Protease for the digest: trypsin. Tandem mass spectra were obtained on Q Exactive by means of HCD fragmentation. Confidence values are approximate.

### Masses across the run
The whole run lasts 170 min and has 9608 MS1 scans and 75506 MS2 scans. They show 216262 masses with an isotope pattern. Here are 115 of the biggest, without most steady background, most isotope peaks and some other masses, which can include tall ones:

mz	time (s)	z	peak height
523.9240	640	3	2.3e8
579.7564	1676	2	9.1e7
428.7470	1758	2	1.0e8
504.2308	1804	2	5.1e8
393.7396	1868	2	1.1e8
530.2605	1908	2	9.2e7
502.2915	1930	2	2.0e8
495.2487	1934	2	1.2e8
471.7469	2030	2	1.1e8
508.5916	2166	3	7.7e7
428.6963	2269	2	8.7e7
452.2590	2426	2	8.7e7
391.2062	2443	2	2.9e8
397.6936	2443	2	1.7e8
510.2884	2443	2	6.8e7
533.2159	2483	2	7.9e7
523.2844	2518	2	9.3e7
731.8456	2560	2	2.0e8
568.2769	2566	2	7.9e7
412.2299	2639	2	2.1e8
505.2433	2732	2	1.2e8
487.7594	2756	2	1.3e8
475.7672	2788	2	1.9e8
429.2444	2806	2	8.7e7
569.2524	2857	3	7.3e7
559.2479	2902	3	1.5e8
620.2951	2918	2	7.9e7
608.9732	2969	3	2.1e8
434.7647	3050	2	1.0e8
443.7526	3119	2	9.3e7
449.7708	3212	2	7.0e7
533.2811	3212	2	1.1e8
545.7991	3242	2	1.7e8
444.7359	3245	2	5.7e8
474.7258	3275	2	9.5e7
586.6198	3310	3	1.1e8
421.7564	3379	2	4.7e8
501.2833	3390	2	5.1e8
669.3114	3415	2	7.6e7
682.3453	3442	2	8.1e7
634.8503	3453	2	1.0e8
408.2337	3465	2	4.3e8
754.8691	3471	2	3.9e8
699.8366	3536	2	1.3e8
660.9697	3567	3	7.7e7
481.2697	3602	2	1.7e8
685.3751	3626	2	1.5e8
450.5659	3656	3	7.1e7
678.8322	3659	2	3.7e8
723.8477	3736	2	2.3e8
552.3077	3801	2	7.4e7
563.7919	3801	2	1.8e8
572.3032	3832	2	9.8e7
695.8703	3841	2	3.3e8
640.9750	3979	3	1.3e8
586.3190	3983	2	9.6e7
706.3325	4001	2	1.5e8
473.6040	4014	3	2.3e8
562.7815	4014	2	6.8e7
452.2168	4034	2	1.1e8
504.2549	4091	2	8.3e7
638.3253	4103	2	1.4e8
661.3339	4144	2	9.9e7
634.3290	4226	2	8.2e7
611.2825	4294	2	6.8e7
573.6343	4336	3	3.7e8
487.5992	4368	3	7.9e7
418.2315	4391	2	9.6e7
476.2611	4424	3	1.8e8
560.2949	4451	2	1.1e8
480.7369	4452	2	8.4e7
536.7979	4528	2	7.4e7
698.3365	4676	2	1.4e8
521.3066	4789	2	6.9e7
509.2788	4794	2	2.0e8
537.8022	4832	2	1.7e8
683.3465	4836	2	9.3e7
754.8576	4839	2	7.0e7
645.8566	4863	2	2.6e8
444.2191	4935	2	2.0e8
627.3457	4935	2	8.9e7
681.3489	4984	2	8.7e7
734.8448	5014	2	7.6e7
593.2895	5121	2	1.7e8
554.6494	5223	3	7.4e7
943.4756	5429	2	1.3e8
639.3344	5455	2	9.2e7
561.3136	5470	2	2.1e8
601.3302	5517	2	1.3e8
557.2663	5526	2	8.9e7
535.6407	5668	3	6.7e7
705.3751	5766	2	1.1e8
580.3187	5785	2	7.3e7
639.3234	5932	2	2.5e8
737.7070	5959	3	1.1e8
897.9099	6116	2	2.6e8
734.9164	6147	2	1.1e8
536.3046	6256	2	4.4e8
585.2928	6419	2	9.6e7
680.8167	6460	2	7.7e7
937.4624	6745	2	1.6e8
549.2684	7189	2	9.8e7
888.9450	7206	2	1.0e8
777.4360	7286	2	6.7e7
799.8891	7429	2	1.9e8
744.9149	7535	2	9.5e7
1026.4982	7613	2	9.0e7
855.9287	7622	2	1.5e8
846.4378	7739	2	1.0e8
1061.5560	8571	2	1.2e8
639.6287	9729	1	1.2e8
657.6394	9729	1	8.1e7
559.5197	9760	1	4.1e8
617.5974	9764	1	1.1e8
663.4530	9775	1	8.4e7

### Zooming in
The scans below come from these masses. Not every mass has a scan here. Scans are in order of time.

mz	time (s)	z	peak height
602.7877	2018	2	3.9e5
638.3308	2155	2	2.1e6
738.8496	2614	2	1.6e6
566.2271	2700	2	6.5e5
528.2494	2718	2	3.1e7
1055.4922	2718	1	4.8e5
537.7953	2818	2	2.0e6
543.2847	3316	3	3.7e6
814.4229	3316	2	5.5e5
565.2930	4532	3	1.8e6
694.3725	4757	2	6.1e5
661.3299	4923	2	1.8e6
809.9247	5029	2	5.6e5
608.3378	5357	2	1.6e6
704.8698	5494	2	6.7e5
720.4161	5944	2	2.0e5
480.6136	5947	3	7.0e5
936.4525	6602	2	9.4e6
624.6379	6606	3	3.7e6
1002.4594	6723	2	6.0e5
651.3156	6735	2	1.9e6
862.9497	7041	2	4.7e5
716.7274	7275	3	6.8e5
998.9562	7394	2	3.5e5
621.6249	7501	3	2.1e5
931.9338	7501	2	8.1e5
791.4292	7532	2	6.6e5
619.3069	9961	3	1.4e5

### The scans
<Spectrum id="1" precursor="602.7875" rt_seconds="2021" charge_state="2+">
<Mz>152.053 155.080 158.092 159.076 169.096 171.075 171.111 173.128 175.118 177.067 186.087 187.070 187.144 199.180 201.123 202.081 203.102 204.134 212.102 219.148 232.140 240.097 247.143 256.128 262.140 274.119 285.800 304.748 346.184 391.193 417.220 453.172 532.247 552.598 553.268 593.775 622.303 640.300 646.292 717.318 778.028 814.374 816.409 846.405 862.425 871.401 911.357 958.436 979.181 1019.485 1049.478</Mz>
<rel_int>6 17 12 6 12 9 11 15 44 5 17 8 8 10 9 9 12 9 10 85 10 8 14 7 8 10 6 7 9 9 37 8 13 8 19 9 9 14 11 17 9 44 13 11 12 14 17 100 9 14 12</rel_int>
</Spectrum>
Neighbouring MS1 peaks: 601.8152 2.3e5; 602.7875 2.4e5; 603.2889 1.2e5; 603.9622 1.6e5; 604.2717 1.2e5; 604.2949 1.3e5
Leading candidate: VFSGPANDANGR, high
Matched peaks: y1 at 175.118; y2 at 232.140; y3 at 346.184; y4 at 417.220; y5 at 532.247; y6 at 646.292; y7 at 717.318; y8 at 814.374; y9 at 871.401; y10 at 958.436; b2 at 247.143; b4 at 391.193; y1-NH3 at 158.092; a2 at 219.148; p-H2O(2+) at 593.775; int(GP) at 155.080; int(DA-CO) at 159.076; int(PA) at 169.096; int(AN) at 186.087; int(DA) at 187.070

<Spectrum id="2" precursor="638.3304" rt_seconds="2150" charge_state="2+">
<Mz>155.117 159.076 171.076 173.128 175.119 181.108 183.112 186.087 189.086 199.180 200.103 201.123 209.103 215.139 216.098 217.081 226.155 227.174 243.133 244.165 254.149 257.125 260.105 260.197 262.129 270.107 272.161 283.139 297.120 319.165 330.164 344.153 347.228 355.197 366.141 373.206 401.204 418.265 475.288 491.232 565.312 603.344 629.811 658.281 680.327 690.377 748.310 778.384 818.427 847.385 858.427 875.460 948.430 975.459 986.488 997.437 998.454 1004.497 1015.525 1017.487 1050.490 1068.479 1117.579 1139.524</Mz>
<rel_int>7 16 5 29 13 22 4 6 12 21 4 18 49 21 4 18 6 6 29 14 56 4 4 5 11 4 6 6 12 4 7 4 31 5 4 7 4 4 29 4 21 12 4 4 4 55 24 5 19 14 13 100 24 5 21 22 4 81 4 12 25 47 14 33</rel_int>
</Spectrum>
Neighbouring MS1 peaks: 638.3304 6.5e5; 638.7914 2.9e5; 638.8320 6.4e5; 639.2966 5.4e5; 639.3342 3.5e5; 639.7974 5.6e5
Leading candidate: ASIEGQSQGASLK, high
Matched peaks: y2 at 260.197; y3 at 347.228; y4 at 418.265; y5 at 475.288; y6 at 603.344; y7 at 690.377; y8 at 818.427; y9 at 875.460; y10 at 1004.497; y11 at 1117.579; b2 at 159.076; b3 at 272.161; b4 at 401.204; y9-NH3 at 858.427; y10-H2O at 986.488; b3-H2O at 254.149; b11-H2O at 998.454; a3 at 244.165; a4 at 373.206; p-NH3(2+) at 629.811; int(SI-CO) at 173.128; int(SI-H2O) at 183.112; int(GQ) at 186.087; int(SI) at 201.123; int(IE-CO) at 215.139; int(QS) at 216.098; int(IE) at 243.133; int(QGA) at 257.125; int(SIE) at 330.164; int(QSQ) at 344.153

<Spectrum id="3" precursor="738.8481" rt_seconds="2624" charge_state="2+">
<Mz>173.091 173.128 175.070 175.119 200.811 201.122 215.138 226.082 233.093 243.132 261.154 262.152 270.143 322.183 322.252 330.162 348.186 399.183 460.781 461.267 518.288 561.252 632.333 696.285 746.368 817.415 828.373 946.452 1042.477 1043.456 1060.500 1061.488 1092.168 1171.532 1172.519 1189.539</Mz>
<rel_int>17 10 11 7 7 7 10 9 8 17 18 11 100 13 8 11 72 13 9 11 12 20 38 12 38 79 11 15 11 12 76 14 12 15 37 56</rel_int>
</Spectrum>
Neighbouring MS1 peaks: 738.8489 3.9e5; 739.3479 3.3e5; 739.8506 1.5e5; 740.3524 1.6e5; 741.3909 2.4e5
Leading candidate: SSIENEANNGLSNK, high
Matched peaks: y2 at 261.154; y3 at 348.186; y4 at 461.267; y5 at 518.288; y6 at 632.333; y7 at 746.368; y8 at 817.415; y9 at 946.452; y10 at 1060.500; y11 at 1189.539; b2 at 175.070; y10-H2O at 1042.477; y11-H2O at 1171.532; y11-NH3 at 1172.519; b3-H2O at 270.143; b4-H2O at 399.183; int(SI-CO) at 173.128; int(SI) at 201.122; int(IE-CO) at 215.138; int(IE) at 243.132; int(SIE) at 330.162

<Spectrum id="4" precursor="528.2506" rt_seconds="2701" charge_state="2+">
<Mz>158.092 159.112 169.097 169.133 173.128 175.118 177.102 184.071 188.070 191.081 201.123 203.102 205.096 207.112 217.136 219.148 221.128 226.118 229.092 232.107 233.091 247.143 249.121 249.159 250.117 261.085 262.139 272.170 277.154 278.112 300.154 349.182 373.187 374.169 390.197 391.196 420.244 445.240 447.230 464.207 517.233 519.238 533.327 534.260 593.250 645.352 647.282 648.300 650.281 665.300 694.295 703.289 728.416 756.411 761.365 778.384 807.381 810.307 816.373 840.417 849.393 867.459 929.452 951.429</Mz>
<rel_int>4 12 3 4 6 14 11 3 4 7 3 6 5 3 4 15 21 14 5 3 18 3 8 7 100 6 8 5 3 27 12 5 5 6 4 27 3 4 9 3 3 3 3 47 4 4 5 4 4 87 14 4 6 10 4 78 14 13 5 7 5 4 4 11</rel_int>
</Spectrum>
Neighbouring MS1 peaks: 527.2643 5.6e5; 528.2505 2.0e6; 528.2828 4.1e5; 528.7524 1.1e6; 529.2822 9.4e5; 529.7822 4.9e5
Leading candidate: NYLMSSNAR, high
Matched peaks: y1 at 175.118; y4 at 447.230; y5 at 534.260; y6 at 665.300; y7 at 778.384; b2 at 278.112; b3 at 391.196; y1-NH3 at 158.092; y5-NH3 at 517.233; y7-NH3 at 761.365; b2-NH3 at 261.085; b3-H2O at 373.187; b3-NH3 at 374.169; a2 at 250.117; p-H2O(2+) at 519.238; int(YL-CO) at 249.159; int(YL) at 277.154

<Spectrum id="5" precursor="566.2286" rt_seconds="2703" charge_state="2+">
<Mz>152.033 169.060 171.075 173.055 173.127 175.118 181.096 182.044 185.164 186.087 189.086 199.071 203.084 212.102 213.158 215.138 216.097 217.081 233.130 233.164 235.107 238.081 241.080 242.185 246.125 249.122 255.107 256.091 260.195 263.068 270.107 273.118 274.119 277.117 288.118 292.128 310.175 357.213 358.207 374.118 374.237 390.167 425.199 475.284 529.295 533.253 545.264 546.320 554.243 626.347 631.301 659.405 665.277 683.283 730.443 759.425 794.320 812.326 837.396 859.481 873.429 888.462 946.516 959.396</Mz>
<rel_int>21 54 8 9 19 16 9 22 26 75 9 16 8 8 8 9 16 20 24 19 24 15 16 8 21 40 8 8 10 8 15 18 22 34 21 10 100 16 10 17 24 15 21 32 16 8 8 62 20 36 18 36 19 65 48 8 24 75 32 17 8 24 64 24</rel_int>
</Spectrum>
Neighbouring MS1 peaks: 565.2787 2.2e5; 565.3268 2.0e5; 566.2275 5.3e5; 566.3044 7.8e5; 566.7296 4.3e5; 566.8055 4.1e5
Leading candidate: GDFEEEDYK, fairly high
Matched peaks: y2 at 310.175; y3 at 425.199; y4 at 554.243; y5 at 683.283; y6 at 812.326; y7 at 959.396; b2 at 173.055; y5-H2O at 665.277; y6-H2O at 794.320; a3 at 292.128; int(EED) at 374.118

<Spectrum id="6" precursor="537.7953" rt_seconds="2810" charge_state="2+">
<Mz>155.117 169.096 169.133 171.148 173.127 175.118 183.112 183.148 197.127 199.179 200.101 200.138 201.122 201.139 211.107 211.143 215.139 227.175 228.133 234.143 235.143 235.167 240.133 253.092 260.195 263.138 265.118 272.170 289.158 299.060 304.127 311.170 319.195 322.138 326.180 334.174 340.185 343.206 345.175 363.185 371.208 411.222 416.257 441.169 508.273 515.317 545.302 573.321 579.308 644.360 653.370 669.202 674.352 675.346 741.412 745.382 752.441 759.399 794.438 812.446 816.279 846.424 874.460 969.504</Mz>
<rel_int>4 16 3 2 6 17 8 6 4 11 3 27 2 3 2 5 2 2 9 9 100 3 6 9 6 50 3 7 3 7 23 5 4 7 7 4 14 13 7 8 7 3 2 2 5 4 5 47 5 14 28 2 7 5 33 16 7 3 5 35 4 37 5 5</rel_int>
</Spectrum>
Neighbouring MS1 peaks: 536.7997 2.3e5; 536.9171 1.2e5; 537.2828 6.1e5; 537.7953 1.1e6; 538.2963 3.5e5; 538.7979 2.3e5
Leading candidate: YVAPAPIESK, high
Matched peaks: y2 at 234.143; y3 at 363.185; y5 at 573.321; y6 at 644.360; y7 at 741.412; y7(2+) at 371.208; y8 at 812.446; b2 at 263.138; b3 at 334.174; y3-H2O at 345.175; y8-H2O at 794.438; a2 at 235.143; int(AP) at 169.096; int(PI-CO) at 183.148; int(PI) at 211.143; int(APA) at 240.133; int(PIE) at 340.185; int(APIE) at 411.222; int(PAPIE) at 508.273

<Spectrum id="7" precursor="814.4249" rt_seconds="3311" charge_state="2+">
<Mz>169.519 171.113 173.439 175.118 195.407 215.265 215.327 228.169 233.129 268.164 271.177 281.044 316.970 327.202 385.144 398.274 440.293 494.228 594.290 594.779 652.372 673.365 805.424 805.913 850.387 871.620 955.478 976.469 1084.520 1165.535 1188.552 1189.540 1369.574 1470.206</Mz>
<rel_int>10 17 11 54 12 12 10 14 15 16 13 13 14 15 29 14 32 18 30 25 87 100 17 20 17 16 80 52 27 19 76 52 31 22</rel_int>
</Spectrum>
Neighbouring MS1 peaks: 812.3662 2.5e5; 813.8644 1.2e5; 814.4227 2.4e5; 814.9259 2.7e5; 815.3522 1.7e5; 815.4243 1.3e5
Leading candidate: GILRPDSTDEQQLR, fairly high
Matched peaks: y1 at 175.118; y5 at 673.365; y8 at 976.469; y10 at 1188.552; y10(2+) at 594.779; b2 at 171.113; b4 at 440.293; b6 at 652.372; b9 at 955.478; b10 at 1084.520; y2-NH3 at 271.177; p-H2O(2+) at 805.424; p-NH3(2+) at 805.913

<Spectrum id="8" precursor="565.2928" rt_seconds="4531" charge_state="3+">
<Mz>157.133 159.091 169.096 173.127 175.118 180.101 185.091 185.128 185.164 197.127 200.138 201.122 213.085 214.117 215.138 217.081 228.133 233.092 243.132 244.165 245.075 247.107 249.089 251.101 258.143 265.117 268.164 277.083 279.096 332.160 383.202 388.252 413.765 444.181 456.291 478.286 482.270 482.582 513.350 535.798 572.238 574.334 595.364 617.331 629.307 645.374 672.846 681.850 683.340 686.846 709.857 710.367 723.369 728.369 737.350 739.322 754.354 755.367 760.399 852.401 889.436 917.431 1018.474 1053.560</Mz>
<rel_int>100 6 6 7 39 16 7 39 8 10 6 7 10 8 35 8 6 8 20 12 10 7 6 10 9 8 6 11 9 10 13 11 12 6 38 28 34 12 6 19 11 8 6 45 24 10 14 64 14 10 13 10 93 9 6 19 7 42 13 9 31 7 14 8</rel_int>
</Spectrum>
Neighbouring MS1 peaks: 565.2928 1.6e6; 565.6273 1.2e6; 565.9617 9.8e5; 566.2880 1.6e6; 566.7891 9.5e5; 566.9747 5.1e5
Leading candidate: ALM[+15.9949]EYDETLRPALR, high
Matched peaks: y1 at 175.118; y4 at 456.291; y7(2+) at 413.765; y8(2+) at 478.286; y9(2+) at 535.798; y10(2+) at 617.331; y11(2+) at 681.850; y12(2+) at 755.367; b2 at 185.128; b3 at 332.160; y5-NH3 at 595.364; y9-NH3 at 1053.560; y11-H2O(2+) at 672.846; y12-CH4SO(2+) at 723.369; b3-CH4SO at 268.164; b9-CH4SO at 1018.474; a2 at 157.133; int(PA) at 169.096; int(TL-H2O) at 197.127; int(TL) at 215.138; int(DE-CO) at 217.081; int(DE) at 245.075; int(M[+15.9949]E-CO) at 249.089; int(YD-CO) at 251.101; int(M[+15.9949]E) at 277.083; int(YD) at 279.096

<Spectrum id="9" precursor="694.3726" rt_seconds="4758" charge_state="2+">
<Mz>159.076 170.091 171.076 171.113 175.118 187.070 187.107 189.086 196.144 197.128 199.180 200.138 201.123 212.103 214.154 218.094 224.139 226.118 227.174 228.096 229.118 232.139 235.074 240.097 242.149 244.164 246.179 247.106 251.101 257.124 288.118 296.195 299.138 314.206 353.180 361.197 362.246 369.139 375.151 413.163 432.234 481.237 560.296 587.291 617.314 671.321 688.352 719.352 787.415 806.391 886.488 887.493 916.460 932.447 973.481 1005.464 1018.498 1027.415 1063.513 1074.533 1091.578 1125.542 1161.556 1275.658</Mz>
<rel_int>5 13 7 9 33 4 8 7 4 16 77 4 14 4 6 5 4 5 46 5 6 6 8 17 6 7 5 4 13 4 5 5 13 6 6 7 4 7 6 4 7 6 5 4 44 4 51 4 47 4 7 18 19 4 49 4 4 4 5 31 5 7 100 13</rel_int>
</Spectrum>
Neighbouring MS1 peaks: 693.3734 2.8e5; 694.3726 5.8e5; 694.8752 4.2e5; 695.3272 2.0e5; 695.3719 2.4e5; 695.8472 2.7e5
Leading candidate: ILSTGEVAGQAWR, high
Matched peaks: y1 at 175.118; y2 at 361.197; y3 at 432.234; y4 at 560.296; y5 at 617.314; y6 at 688.352; y7 at 787.415; y8 at 916.460; y9 at 973.481; y10 at 1074.533; y11 at 1161.556; b2 at 227.174; b3 at 314.206; y6-NH3 at 671.321; b3-H2O at 296.195; a2 at 199.180; int(TG) at 159.076; int(ST-H2O) at 171.076; int(VA) at 171.113; int(GE) at 187.070; int(ST) at 189.086; int(LS) at 201.123; int(EV) at 229.118; int(AGQ) at 257.124; int(TGE) at 288.118; int(STGE) at 375.151

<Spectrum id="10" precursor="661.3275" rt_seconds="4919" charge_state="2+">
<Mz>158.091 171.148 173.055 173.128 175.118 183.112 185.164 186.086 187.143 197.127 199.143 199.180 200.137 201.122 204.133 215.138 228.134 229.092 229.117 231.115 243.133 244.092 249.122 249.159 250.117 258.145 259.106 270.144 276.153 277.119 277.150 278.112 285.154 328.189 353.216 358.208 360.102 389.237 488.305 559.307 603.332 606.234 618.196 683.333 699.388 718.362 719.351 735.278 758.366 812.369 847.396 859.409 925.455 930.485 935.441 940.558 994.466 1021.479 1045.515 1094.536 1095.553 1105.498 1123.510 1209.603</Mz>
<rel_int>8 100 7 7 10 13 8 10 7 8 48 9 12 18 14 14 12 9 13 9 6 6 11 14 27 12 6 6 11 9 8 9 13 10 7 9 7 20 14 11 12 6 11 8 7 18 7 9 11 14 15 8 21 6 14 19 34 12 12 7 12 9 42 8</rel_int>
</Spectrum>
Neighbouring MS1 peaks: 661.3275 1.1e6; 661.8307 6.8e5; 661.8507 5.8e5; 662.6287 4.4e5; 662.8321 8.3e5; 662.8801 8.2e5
Leading candidate: VVEFEDDVIEK, high
Matched peaks: y2 at 276.153; y3 at 389.237; y4 at 488.305; y5 at 603.332; y6 at 718.362; y7 at 847.396; y8 at 994.466; y9 at 1123.510; b2 at 199.143; b3 at 328.189; y2-H2O at 258.145; y9-H2O at 1105.498; a2 at 171.148; int(EDD) at 360.102

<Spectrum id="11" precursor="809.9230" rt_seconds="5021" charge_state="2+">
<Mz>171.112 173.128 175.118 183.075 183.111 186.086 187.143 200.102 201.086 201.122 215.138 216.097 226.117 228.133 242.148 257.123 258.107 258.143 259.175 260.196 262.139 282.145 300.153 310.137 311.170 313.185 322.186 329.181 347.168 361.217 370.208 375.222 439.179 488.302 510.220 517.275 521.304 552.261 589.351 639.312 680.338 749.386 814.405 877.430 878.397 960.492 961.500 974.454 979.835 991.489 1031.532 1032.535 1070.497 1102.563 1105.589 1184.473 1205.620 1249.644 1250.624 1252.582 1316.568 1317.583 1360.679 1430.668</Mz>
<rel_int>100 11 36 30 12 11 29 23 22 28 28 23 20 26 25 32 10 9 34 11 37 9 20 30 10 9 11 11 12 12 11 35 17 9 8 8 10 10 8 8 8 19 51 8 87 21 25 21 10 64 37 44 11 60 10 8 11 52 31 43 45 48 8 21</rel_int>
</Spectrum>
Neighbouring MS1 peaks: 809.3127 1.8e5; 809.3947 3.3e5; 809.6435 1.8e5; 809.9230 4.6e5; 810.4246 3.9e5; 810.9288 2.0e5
Leading candidate: LGAQFAANEQTIIDK, high
Matched peaks: y2 at 262.139; y3 at 375.222; y4 at 488.302; y5 at 589.351; y8 at 960.492; y9 at 1031.532; y10 at 1102.563; y11 at 1249.644; b2 at 171.112; b3 at 242.148; b4 at 370.208; b5 at 517.275; y12-NH3 at 1360.679; y12-H2O(2+) at 680.338; int(GAQ) at 257.123; int(AQF) at 347.168; y8 iso1 at 961.500; y9 iso1 at 1032.535

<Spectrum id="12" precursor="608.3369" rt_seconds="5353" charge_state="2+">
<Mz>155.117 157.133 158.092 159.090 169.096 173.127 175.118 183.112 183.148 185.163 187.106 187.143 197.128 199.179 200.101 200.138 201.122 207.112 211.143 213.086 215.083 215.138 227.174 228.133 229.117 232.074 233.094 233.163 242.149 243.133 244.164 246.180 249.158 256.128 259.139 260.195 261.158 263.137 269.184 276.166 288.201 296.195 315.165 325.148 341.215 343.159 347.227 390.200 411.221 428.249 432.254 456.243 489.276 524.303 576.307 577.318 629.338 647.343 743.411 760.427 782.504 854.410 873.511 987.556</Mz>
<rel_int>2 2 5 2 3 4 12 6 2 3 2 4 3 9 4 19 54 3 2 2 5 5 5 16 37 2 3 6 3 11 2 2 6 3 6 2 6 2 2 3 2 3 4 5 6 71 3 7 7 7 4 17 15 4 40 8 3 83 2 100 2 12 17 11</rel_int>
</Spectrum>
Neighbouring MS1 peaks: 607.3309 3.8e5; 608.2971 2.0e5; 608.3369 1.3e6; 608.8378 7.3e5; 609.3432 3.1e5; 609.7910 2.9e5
Leading candidate: DLNILASGGVTR, high
Matched peaks: y1 at 175.118; y2 at 276.166; y4 at 432.254; y5 at 489.276; y6 at 576.307; y7 at 647.343; y8 at 760.427; y9 at 873.511; y10 at 987.556; b2 at 229.117; b3 at 343.159; b4 at 456.243; y1-NH3 at 158.092; y2-NH3 at 259.139; y7-H2O at 629.338; b3-H2O at 325.148; a2 at 201.122; a3 at 315.165; a4 at 428.249; int(IL-CO) at 199.179; int(LN-CO) at 200.138; int(IL) at 227.174; int(LN) at 228.133; int(LNI) at 341.215

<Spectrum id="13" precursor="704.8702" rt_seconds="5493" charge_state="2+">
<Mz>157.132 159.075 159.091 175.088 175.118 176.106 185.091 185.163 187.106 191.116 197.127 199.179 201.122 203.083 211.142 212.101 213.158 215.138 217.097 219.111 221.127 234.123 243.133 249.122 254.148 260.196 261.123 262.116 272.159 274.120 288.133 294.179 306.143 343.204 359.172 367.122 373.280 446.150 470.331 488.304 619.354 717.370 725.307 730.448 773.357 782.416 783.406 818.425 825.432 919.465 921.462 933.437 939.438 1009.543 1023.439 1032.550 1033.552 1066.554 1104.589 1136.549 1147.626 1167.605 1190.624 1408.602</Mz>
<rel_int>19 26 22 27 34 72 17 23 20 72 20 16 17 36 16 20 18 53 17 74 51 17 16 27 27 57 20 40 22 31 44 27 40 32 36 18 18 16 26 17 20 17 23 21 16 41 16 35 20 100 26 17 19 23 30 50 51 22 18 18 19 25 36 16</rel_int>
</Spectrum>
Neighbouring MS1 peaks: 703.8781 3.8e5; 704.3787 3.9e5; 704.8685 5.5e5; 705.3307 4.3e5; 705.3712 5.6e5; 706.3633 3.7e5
Leading candidate: FASALTTNDDILK, high
Matched peaks: y2 at 260.196; y3 at 373.280; y4 at 488.304; y6 at 717.370; y7 at 818.425; y8 at 919.465; y9 at 1032.550; y11 at 1190.624; b2 at 219.111; b3 at 306.143; b3-H2O at 288.133; b4-H2O at 359.172; a2 at 191.116; int(SAL-H2O) at 254.148; int(SAL) at 272.159; int(TNDD) at 446.150; y9 iso1 at 1033.552

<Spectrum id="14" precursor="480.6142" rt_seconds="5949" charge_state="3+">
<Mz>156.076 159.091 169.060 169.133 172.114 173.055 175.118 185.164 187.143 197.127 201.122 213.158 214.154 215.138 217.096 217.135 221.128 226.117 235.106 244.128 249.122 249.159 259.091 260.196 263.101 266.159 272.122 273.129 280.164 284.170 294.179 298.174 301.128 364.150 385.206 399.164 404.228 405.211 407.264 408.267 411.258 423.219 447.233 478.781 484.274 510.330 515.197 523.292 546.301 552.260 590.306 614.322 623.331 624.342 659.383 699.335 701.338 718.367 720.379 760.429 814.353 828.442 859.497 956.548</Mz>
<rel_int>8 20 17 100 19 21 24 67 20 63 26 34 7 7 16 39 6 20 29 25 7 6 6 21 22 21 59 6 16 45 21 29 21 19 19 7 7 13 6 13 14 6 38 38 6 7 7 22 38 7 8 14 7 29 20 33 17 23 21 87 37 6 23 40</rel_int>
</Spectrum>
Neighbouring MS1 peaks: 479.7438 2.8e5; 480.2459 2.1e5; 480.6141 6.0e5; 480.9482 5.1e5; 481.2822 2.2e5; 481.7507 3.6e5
Leading candidate: DGVLVPVTIVYHK, high
Matched peaks: y2 at 284.170; y3 at 447.233; y4 at 546.301; y5 at 659.383; y6 at 760.429; y7 at 859.497; y8 at 956.548; y8(2+) at 478.781; b2 at 173.055; b3 at 272.122; b4 at 385.206; b5 at 484.274; y2-H2O at 266.159; a3 at 244.128; int(PVT-H2O) at 280.164; int(PVT) at 298.174; int(PVTI) at 411.258; int(PVTIV) at 510.330

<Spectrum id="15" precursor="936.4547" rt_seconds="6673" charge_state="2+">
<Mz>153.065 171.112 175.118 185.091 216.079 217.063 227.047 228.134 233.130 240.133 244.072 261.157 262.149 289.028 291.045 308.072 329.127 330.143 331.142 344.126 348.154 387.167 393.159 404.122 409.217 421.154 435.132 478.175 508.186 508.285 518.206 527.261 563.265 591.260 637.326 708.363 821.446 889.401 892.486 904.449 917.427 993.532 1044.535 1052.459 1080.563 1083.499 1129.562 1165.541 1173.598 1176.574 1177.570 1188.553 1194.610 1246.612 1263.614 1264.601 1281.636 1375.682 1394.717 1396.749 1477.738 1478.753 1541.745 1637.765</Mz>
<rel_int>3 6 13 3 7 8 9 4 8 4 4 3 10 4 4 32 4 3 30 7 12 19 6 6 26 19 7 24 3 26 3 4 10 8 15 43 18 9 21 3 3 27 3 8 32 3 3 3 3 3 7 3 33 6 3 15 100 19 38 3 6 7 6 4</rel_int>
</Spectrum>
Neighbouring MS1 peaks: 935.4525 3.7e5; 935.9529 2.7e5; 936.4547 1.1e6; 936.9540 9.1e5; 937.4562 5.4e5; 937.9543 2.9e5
Leading candidate: AVC[+57.0215]M[+15.9949]ISNSTAIAEVFSR, high
Matched peaks: y1 at 175.118; y2 at 262.149; y3 at 409.217; y4 at 508.285; y5 at 637.326; y6 at 708.363; y7 at 821.446; y8 at 892.486; y9 at 993.532; y10 at 1080.563; y11 at 1194.610; y12 at 1281.636; y13 at 1394.717; y14 at 1541.745; b2 at 171.112; b3 at 331.142; b4 at 478.175; b5 at 591.260; y11-NH3 at 1177.570; y12-H2O at 1263.614; y12-NH3 at 1264.601; b5-CH4SO at 527.261; a5 at 563.265; p-CH4SO(2+) at 904.449; int(C[+57.0215]M[+15.9949]) at 308.072; int(M[+15.9949]IS) at 348.154; int(C[+57.0215]M[+15.9949]I) at 421.154; int(C[+57.0215]M[+15.9949]IS) at 508.186

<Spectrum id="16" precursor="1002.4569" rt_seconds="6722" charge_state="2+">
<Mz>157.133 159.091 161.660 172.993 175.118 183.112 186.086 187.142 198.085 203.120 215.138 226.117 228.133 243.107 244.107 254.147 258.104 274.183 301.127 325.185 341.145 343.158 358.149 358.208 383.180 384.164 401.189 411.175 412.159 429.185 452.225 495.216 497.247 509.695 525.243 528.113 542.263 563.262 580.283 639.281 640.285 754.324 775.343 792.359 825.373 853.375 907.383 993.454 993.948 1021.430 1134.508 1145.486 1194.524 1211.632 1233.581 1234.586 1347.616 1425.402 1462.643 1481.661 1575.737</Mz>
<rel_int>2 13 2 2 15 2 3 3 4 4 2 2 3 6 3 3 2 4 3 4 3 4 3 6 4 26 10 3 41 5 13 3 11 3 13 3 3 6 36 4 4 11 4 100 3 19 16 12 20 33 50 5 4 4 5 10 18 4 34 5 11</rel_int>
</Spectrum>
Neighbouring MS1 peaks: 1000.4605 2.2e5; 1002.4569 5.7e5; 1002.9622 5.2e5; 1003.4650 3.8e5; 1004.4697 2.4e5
Leading candidate: QGGWIDNVLNDPDQGGYR, fairly high
Matched peaks: y1 at 175.118; y4 at 452.225; y5 at 580.283; y7 at 792.359; y8 at 907.383; y9 at 1021.430; y10 at 1134.508; y11 at 1233.581; y12 at 1347.616; y13 at 1462.643; y14 at 1575.737; b2 at 186.086; b3 at 243.107; b4 at 429.185; b5 at 542.263; y5-NH3 at 563.262; y7-NH3 at 775.343; b4-H2O at 411.175; b4-NH3 at 412.159; b5-NH3 at 525.243; b6-H2O at 639.281; b8-NH3 at 853.375; a4 at 401.189; p-H2O(2+) at 993.454; p-NH3(2+) at 993.948; int(LN) at 228.133; int(GW) at 244.107; int(GGW) at 301.127; int(PDQ) at 341.145; int(IDN) at 343.158; immonium W at 159.091

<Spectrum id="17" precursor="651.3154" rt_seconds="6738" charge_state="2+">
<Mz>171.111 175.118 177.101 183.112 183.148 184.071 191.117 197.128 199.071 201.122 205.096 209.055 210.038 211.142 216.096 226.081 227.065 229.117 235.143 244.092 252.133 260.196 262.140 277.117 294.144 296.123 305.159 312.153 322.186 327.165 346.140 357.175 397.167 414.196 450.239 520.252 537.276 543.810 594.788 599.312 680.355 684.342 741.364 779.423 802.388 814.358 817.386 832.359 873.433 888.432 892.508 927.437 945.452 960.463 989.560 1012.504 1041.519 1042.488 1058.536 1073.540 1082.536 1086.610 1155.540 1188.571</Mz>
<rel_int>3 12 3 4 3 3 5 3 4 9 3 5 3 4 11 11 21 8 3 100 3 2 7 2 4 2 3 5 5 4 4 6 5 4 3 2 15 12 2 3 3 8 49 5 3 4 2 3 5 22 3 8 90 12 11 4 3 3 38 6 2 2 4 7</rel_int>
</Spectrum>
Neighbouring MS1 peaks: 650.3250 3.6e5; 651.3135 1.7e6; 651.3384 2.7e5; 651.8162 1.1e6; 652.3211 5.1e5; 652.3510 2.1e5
Leading candidate: DQIGFGFSQFR, high
Matched peaks: y1 at 175.118; y2 at 322.186; y3 at 450.239; y4 at 537.276; y5 at 684.342; y6 at 741.364; y7 at 888.432; y8 at 945.452; y9 at 1058.536; b2 at 244.092; b3 at 357.175; b4 at 414.196; y2-NH3 at 305.159; y4-NH3 at 520.252; y8-H2O at 927.437; y9-NH3 at 1041.519; b2-H2O at 226.081; b2-NH3 at 227.065; b4-NH3 at 397.167; a2 at 216.096; int(IG) at 171.111; int(GF-CO) at 177.101; int(GF) at 205.096

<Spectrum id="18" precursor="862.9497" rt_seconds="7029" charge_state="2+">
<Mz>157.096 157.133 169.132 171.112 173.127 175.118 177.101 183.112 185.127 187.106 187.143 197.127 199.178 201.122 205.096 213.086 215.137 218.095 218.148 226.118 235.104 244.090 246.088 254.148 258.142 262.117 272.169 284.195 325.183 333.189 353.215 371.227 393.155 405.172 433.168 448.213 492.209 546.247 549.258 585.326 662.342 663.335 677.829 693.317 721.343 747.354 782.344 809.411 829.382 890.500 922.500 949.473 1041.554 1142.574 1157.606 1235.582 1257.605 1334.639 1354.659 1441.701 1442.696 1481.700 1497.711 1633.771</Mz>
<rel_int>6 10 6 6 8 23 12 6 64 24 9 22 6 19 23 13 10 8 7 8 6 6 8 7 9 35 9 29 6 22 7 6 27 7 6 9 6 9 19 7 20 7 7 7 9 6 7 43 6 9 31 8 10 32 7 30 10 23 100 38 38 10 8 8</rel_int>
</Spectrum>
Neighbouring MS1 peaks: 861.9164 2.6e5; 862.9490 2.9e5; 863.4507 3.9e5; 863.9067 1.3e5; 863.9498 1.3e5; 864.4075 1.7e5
Leading candidate: LAVSPDGYLFITSGER, high
Matched peaks: y1 at 175.118; y4 at 448.213; y5 at 549.258; y6 at 662.342; y7 at 809.411; y8 at 922.500; y10 at 1142.574; y11 at 1257.605; y12 at 1354.659; y12(2+) at 677.829; y13 at 1441.701; y13(2+) at 721.343; b2 at 185.127; b3 at 284.195; b4 at 371.227; b4-H2O at 353.215; a2 at 157.133; int(AV) at 171.112; int(VS) at 187.106; int(IT-CO) at 187.143; int(IT-H2O) at 197.127; int(PD) at 213.086; int(IT) at 215.137; int(AVS) at 258.142; int(PDGY) at 433.168; int(PDGYLF) at 693.317; y13 iso1 at 1442.696

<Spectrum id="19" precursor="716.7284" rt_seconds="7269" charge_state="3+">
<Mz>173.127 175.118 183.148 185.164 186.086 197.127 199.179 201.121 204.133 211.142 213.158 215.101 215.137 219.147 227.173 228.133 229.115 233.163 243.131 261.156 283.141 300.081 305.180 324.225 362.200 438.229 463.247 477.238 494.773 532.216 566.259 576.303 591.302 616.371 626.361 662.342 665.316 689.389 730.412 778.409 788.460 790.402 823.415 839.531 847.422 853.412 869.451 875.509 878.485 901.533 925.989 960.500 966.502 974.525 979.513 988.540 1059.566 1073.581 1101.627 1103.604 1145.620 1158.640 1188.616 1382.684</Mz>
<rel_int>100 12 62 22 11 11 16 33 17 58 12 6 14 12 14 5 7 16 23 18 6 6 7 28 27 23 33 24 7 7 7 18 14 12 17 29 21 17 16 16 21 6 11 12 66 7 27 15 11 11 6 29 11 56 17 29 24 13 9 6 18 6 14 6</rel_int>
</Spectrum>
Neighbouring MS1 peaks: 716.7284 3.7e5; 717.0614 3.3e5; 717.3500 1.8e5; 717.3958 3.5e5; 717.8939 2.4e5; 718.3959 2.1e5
Leading candidate: SIPLLLEGHDLLGQAQTGTGK, high
Matched peaks: y2 at 204.133; y3 at 305.180; y4 at 362.200; y5 at 463.247; y6 at 591.302; y7 at 662.342; y8 at 790.402; y9 at 847.422; y10 at 960.500; y11 at 1073.581; y12 at 1188.616; y14 at 1382.684; y17(2+) at 869.451; y18(2+) at 925.989; y19(2+) at 974.525; b2 at 201.121; a2 at 173.127; int(IPL) at 324.225

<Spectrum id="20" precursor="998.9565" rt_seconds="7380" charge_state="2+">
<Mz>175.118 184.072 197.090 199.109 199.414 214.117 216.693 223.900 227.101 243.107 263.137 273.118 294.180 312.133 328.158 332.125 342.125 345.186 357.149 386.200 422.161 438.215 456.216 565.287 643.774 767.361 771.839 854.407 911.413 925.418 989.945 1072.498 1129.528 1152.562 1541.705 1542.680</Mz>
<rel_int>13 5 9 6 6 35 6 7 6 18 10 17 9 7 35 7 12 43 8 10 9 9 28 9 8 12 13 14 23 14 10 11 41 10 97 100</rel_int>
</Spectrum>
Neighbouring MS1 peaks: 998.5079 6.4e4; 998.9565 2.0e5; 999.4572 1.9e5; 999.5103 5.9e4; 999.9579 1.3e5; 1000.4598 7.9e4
Leading candidate: VNNQPEDAGFASAMAEAFK, fairly high
Matched peaks: y2 at 294.180; y5 at 565.287; y7 at 767.361; y8 at 854.407; y10 at 1072.498; y11 at 1129.528; y15 at 1541.705; b2 at 214.117; b3 at 328.158; b4 at 456.216; b9 at 925.418; b2-NH3 at 197.090; b4-H2O at 438.215; p-H2O(2+) at 989.945; int(PE) at 227.101; int(NQ) at 243.107; int(MAE) at 332.125; int(PED) at 342.125; int(NNQ) at 357.149

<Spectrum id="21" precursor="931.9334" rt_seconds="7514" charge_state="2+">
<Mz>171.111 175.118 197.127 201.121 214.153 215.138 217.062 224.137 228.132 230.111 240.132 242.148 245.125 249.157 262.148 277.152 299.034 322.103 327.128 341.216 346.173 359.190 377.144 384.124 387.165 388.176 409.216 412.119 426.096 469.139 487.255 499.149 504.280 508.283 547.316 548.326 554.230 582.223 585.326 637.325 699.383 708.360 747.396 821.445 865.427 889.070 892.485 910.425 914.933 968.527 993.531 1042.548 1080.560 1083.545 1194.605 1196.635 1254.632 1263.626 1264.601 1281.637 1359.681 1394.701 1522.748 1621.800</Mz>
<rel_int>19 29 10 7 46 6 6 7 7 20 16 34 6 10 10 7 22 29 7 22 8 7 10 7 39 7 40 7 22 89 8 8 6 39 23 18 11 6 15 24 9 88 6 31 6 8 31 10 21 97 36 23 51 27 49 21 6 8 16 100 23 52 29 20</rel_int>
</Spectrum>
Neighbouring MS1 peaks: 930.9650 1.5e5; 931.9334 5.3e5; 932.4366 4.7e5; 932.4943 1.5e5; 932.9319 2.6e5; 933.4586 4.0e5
Against scan 15, the neutral mass is about 9.04 Da lighter. The peaks in common include that scan's y6, y7, y8, y9, y10, y11, y12 and y13. Shifted by that mass: that scan's b3 to 322.103, b4 to 469.139, b5 to 582.223.
Leading candidate: AVC[+47.9847]M[+15.9949]ISNSTAIAEVFSR, fairly high
Matched peaks: y1 at 175.118; y2 at 262.148; y3 at 409.216; y4 at 508.283; y5 at 637.325; y6 at 708.360; y7 at 821.445; y8 at 892.485; y9 at 993.531; y10 at 1080.560; y11 at 1194.605; y12 at 1281.637; y13 at 1394.701; b2 at 171.111; b3 at 322.103; b4 at 469.139; b5 at 582.223; y2-NH3 at 245.125; y12-H2O at 1263.626; y12-NH3 at 1264.601; a5 at 554.230; int(IS) at 201.121; int(C[+47.9847]M[+15.9949]) at 299.034; int(C[+47.9847]M[+15.9949]I) at 412.119; int(C[+47.9847]M[+15.9949]IS) at 499.149

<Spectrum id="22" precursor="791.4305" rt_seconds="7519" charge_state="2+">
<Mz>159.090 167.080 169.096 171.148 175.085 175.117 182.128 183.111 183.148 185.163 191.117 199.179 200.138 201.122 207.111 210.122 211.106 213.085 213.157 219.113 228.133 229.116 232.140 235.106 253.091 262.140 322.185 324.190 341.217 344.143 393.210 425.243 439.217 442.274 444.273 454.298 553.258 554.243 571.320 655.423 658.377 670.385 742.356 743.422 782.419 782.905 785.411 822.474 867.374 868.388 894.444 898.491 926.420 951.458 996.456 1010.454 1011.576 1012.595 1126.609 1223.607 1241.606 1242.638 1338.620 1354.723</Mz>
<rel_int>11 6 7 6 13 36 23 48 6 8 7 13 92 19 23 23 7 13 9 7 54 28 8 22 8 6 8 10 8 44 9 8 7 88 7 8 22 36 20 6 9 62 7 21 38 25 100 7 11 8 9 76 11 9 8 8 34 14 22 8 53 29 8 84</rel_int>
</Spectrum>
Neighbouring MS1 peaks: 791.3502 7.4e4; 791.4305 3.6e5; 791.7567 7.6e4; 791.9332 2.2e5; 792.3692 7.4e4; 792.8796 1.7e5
Leading candidate: QVLDDLIDVEPLGR, high
Matched peaks: y1 at 175.117; y2 at 232.140; y4 at 442.274; y5 at 571.320; y6 at 670.385; y7 at 785.411; y7(2+) at 393.210; y8 at 898.491; y9 at 1011.576; y10 at 1126.609; y12 at 1354.723; b2 at 228.133; b3 at 341.217; y4-NH3 at 425.243; y11-H2O at 1223.607; b2-H2O at 210.122; b2-NH3 at 211.106; b3-NH3 at 324.190; b4-NH3 at 439.217; b5-H2O at 553.258; b5-NH3 at 554.243; b8-H2O at 894.444; a2 at 200.138; p-H2O(2+) at 782.419; p-NH3(2+) at 782.905; int(VL-CO) at 185.163; int(LD-CO) at 201.122; int(VL) at 213.157; int(LD) at 229.116; int(LDD) at 344.143

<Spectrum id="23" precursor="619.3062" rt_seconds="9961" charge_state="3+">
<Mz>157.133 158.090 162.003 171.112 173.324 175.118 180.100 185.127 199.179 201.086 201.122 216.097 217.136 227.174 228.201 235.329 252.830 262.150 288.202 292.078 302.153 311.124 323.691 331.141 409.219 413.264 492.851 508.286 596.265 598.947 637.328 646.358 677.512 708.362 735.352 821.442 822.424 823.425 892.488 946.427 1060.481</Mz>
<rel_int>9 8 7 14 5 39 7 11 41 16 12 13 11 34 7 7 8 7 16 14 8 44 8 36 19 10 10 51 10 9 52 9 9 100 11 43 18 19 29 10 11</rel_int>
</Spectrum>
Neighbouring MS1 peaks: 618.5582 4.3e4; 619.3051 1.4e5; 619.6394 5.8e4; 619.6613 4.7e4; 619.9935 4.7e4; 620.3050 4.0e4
Compared with scan 15, this peptide measures about 16.00 Da lighter. The peaks in common include scan 15's y1, y2, y3, y4, y5, y6, y7 and y8.
Leading candidate: AVC[+57.0215]MISNSTAIAEVFSR, high
Matched peaks: y1 at 175.118; y2 at 262.150; y3 at 409.219; y4 at 508.286; y5 at 637.328; y6 at 708.362; y7 at 821.442; y8 at 892.488; b2 at 171.112; b3 at 331.141; y1-NH3 at 158.090; int(AI-CO) at 157.133; int(AI) at 185.127; int(AE) at 201.086; int(IS) at 201.122; int(C[+57.0215]M) at 292.078

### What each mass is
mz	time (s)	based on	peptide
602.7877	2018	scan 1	VFSGPANDANGR
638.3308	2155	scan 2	ASIEGQSQGASLK
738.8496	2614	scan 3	SSIENEANNGLSNK
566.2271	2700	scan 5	GDFEEEDYK
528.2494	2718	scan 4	NYLMSSNAR
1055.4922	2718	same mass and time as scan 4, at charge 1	NYLMSSNAR
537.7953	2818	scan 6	YVAPAPIESK
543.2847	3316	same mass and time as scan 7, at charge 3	GILRPDSTDEQQLR
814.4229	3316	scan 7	GILRPDSTDEQQLR
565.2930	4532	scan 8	ALM[+15.9949]EYDETLRPALR
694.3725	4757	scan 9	ILSTGEVAGQAWR
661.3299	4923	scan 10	VVEFEDDVIEK
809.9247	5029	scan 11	LGAQFAANEQTIIDK
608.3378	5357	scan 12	DLNILASGGVTR
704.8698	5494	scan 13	FASALTTNDDILK
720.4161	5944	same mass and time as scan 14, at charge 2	DGVLVPVTIVYHK
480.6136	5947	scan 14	DGVLVPVTIVYHK
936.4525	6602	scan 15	AVC[+57.0215]M[+15.9949]ISNSTAIAEVFSR
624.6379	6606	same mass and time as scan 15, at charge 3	AVC[+57.0215]M[+15.9949]ISNSTAIAEVFSR
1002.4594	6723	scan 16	QGGWIDNVLNDPDQGGYR
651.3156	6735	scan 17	DQIGFGFSQFR
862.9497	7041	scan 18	LAVSPDGYLFITSGER
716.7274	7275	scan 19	SIPLLLEGHDLLGQAQTGTGK
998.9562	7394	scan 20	VNNQPEDAGFASAMAEAFK
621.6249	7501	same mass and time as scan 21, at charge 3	AVC[+47.9847]M[+15.9949]ISNSTAIAEVFSR
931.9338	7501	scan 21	AVC[+47.9847]M[+15.9949]ISNSTAIAEVFSR
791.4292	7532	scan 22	QVLDDLIDVEPLGR
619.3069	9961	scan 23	AVC[+57.0215]MISNSTAIAEVFSR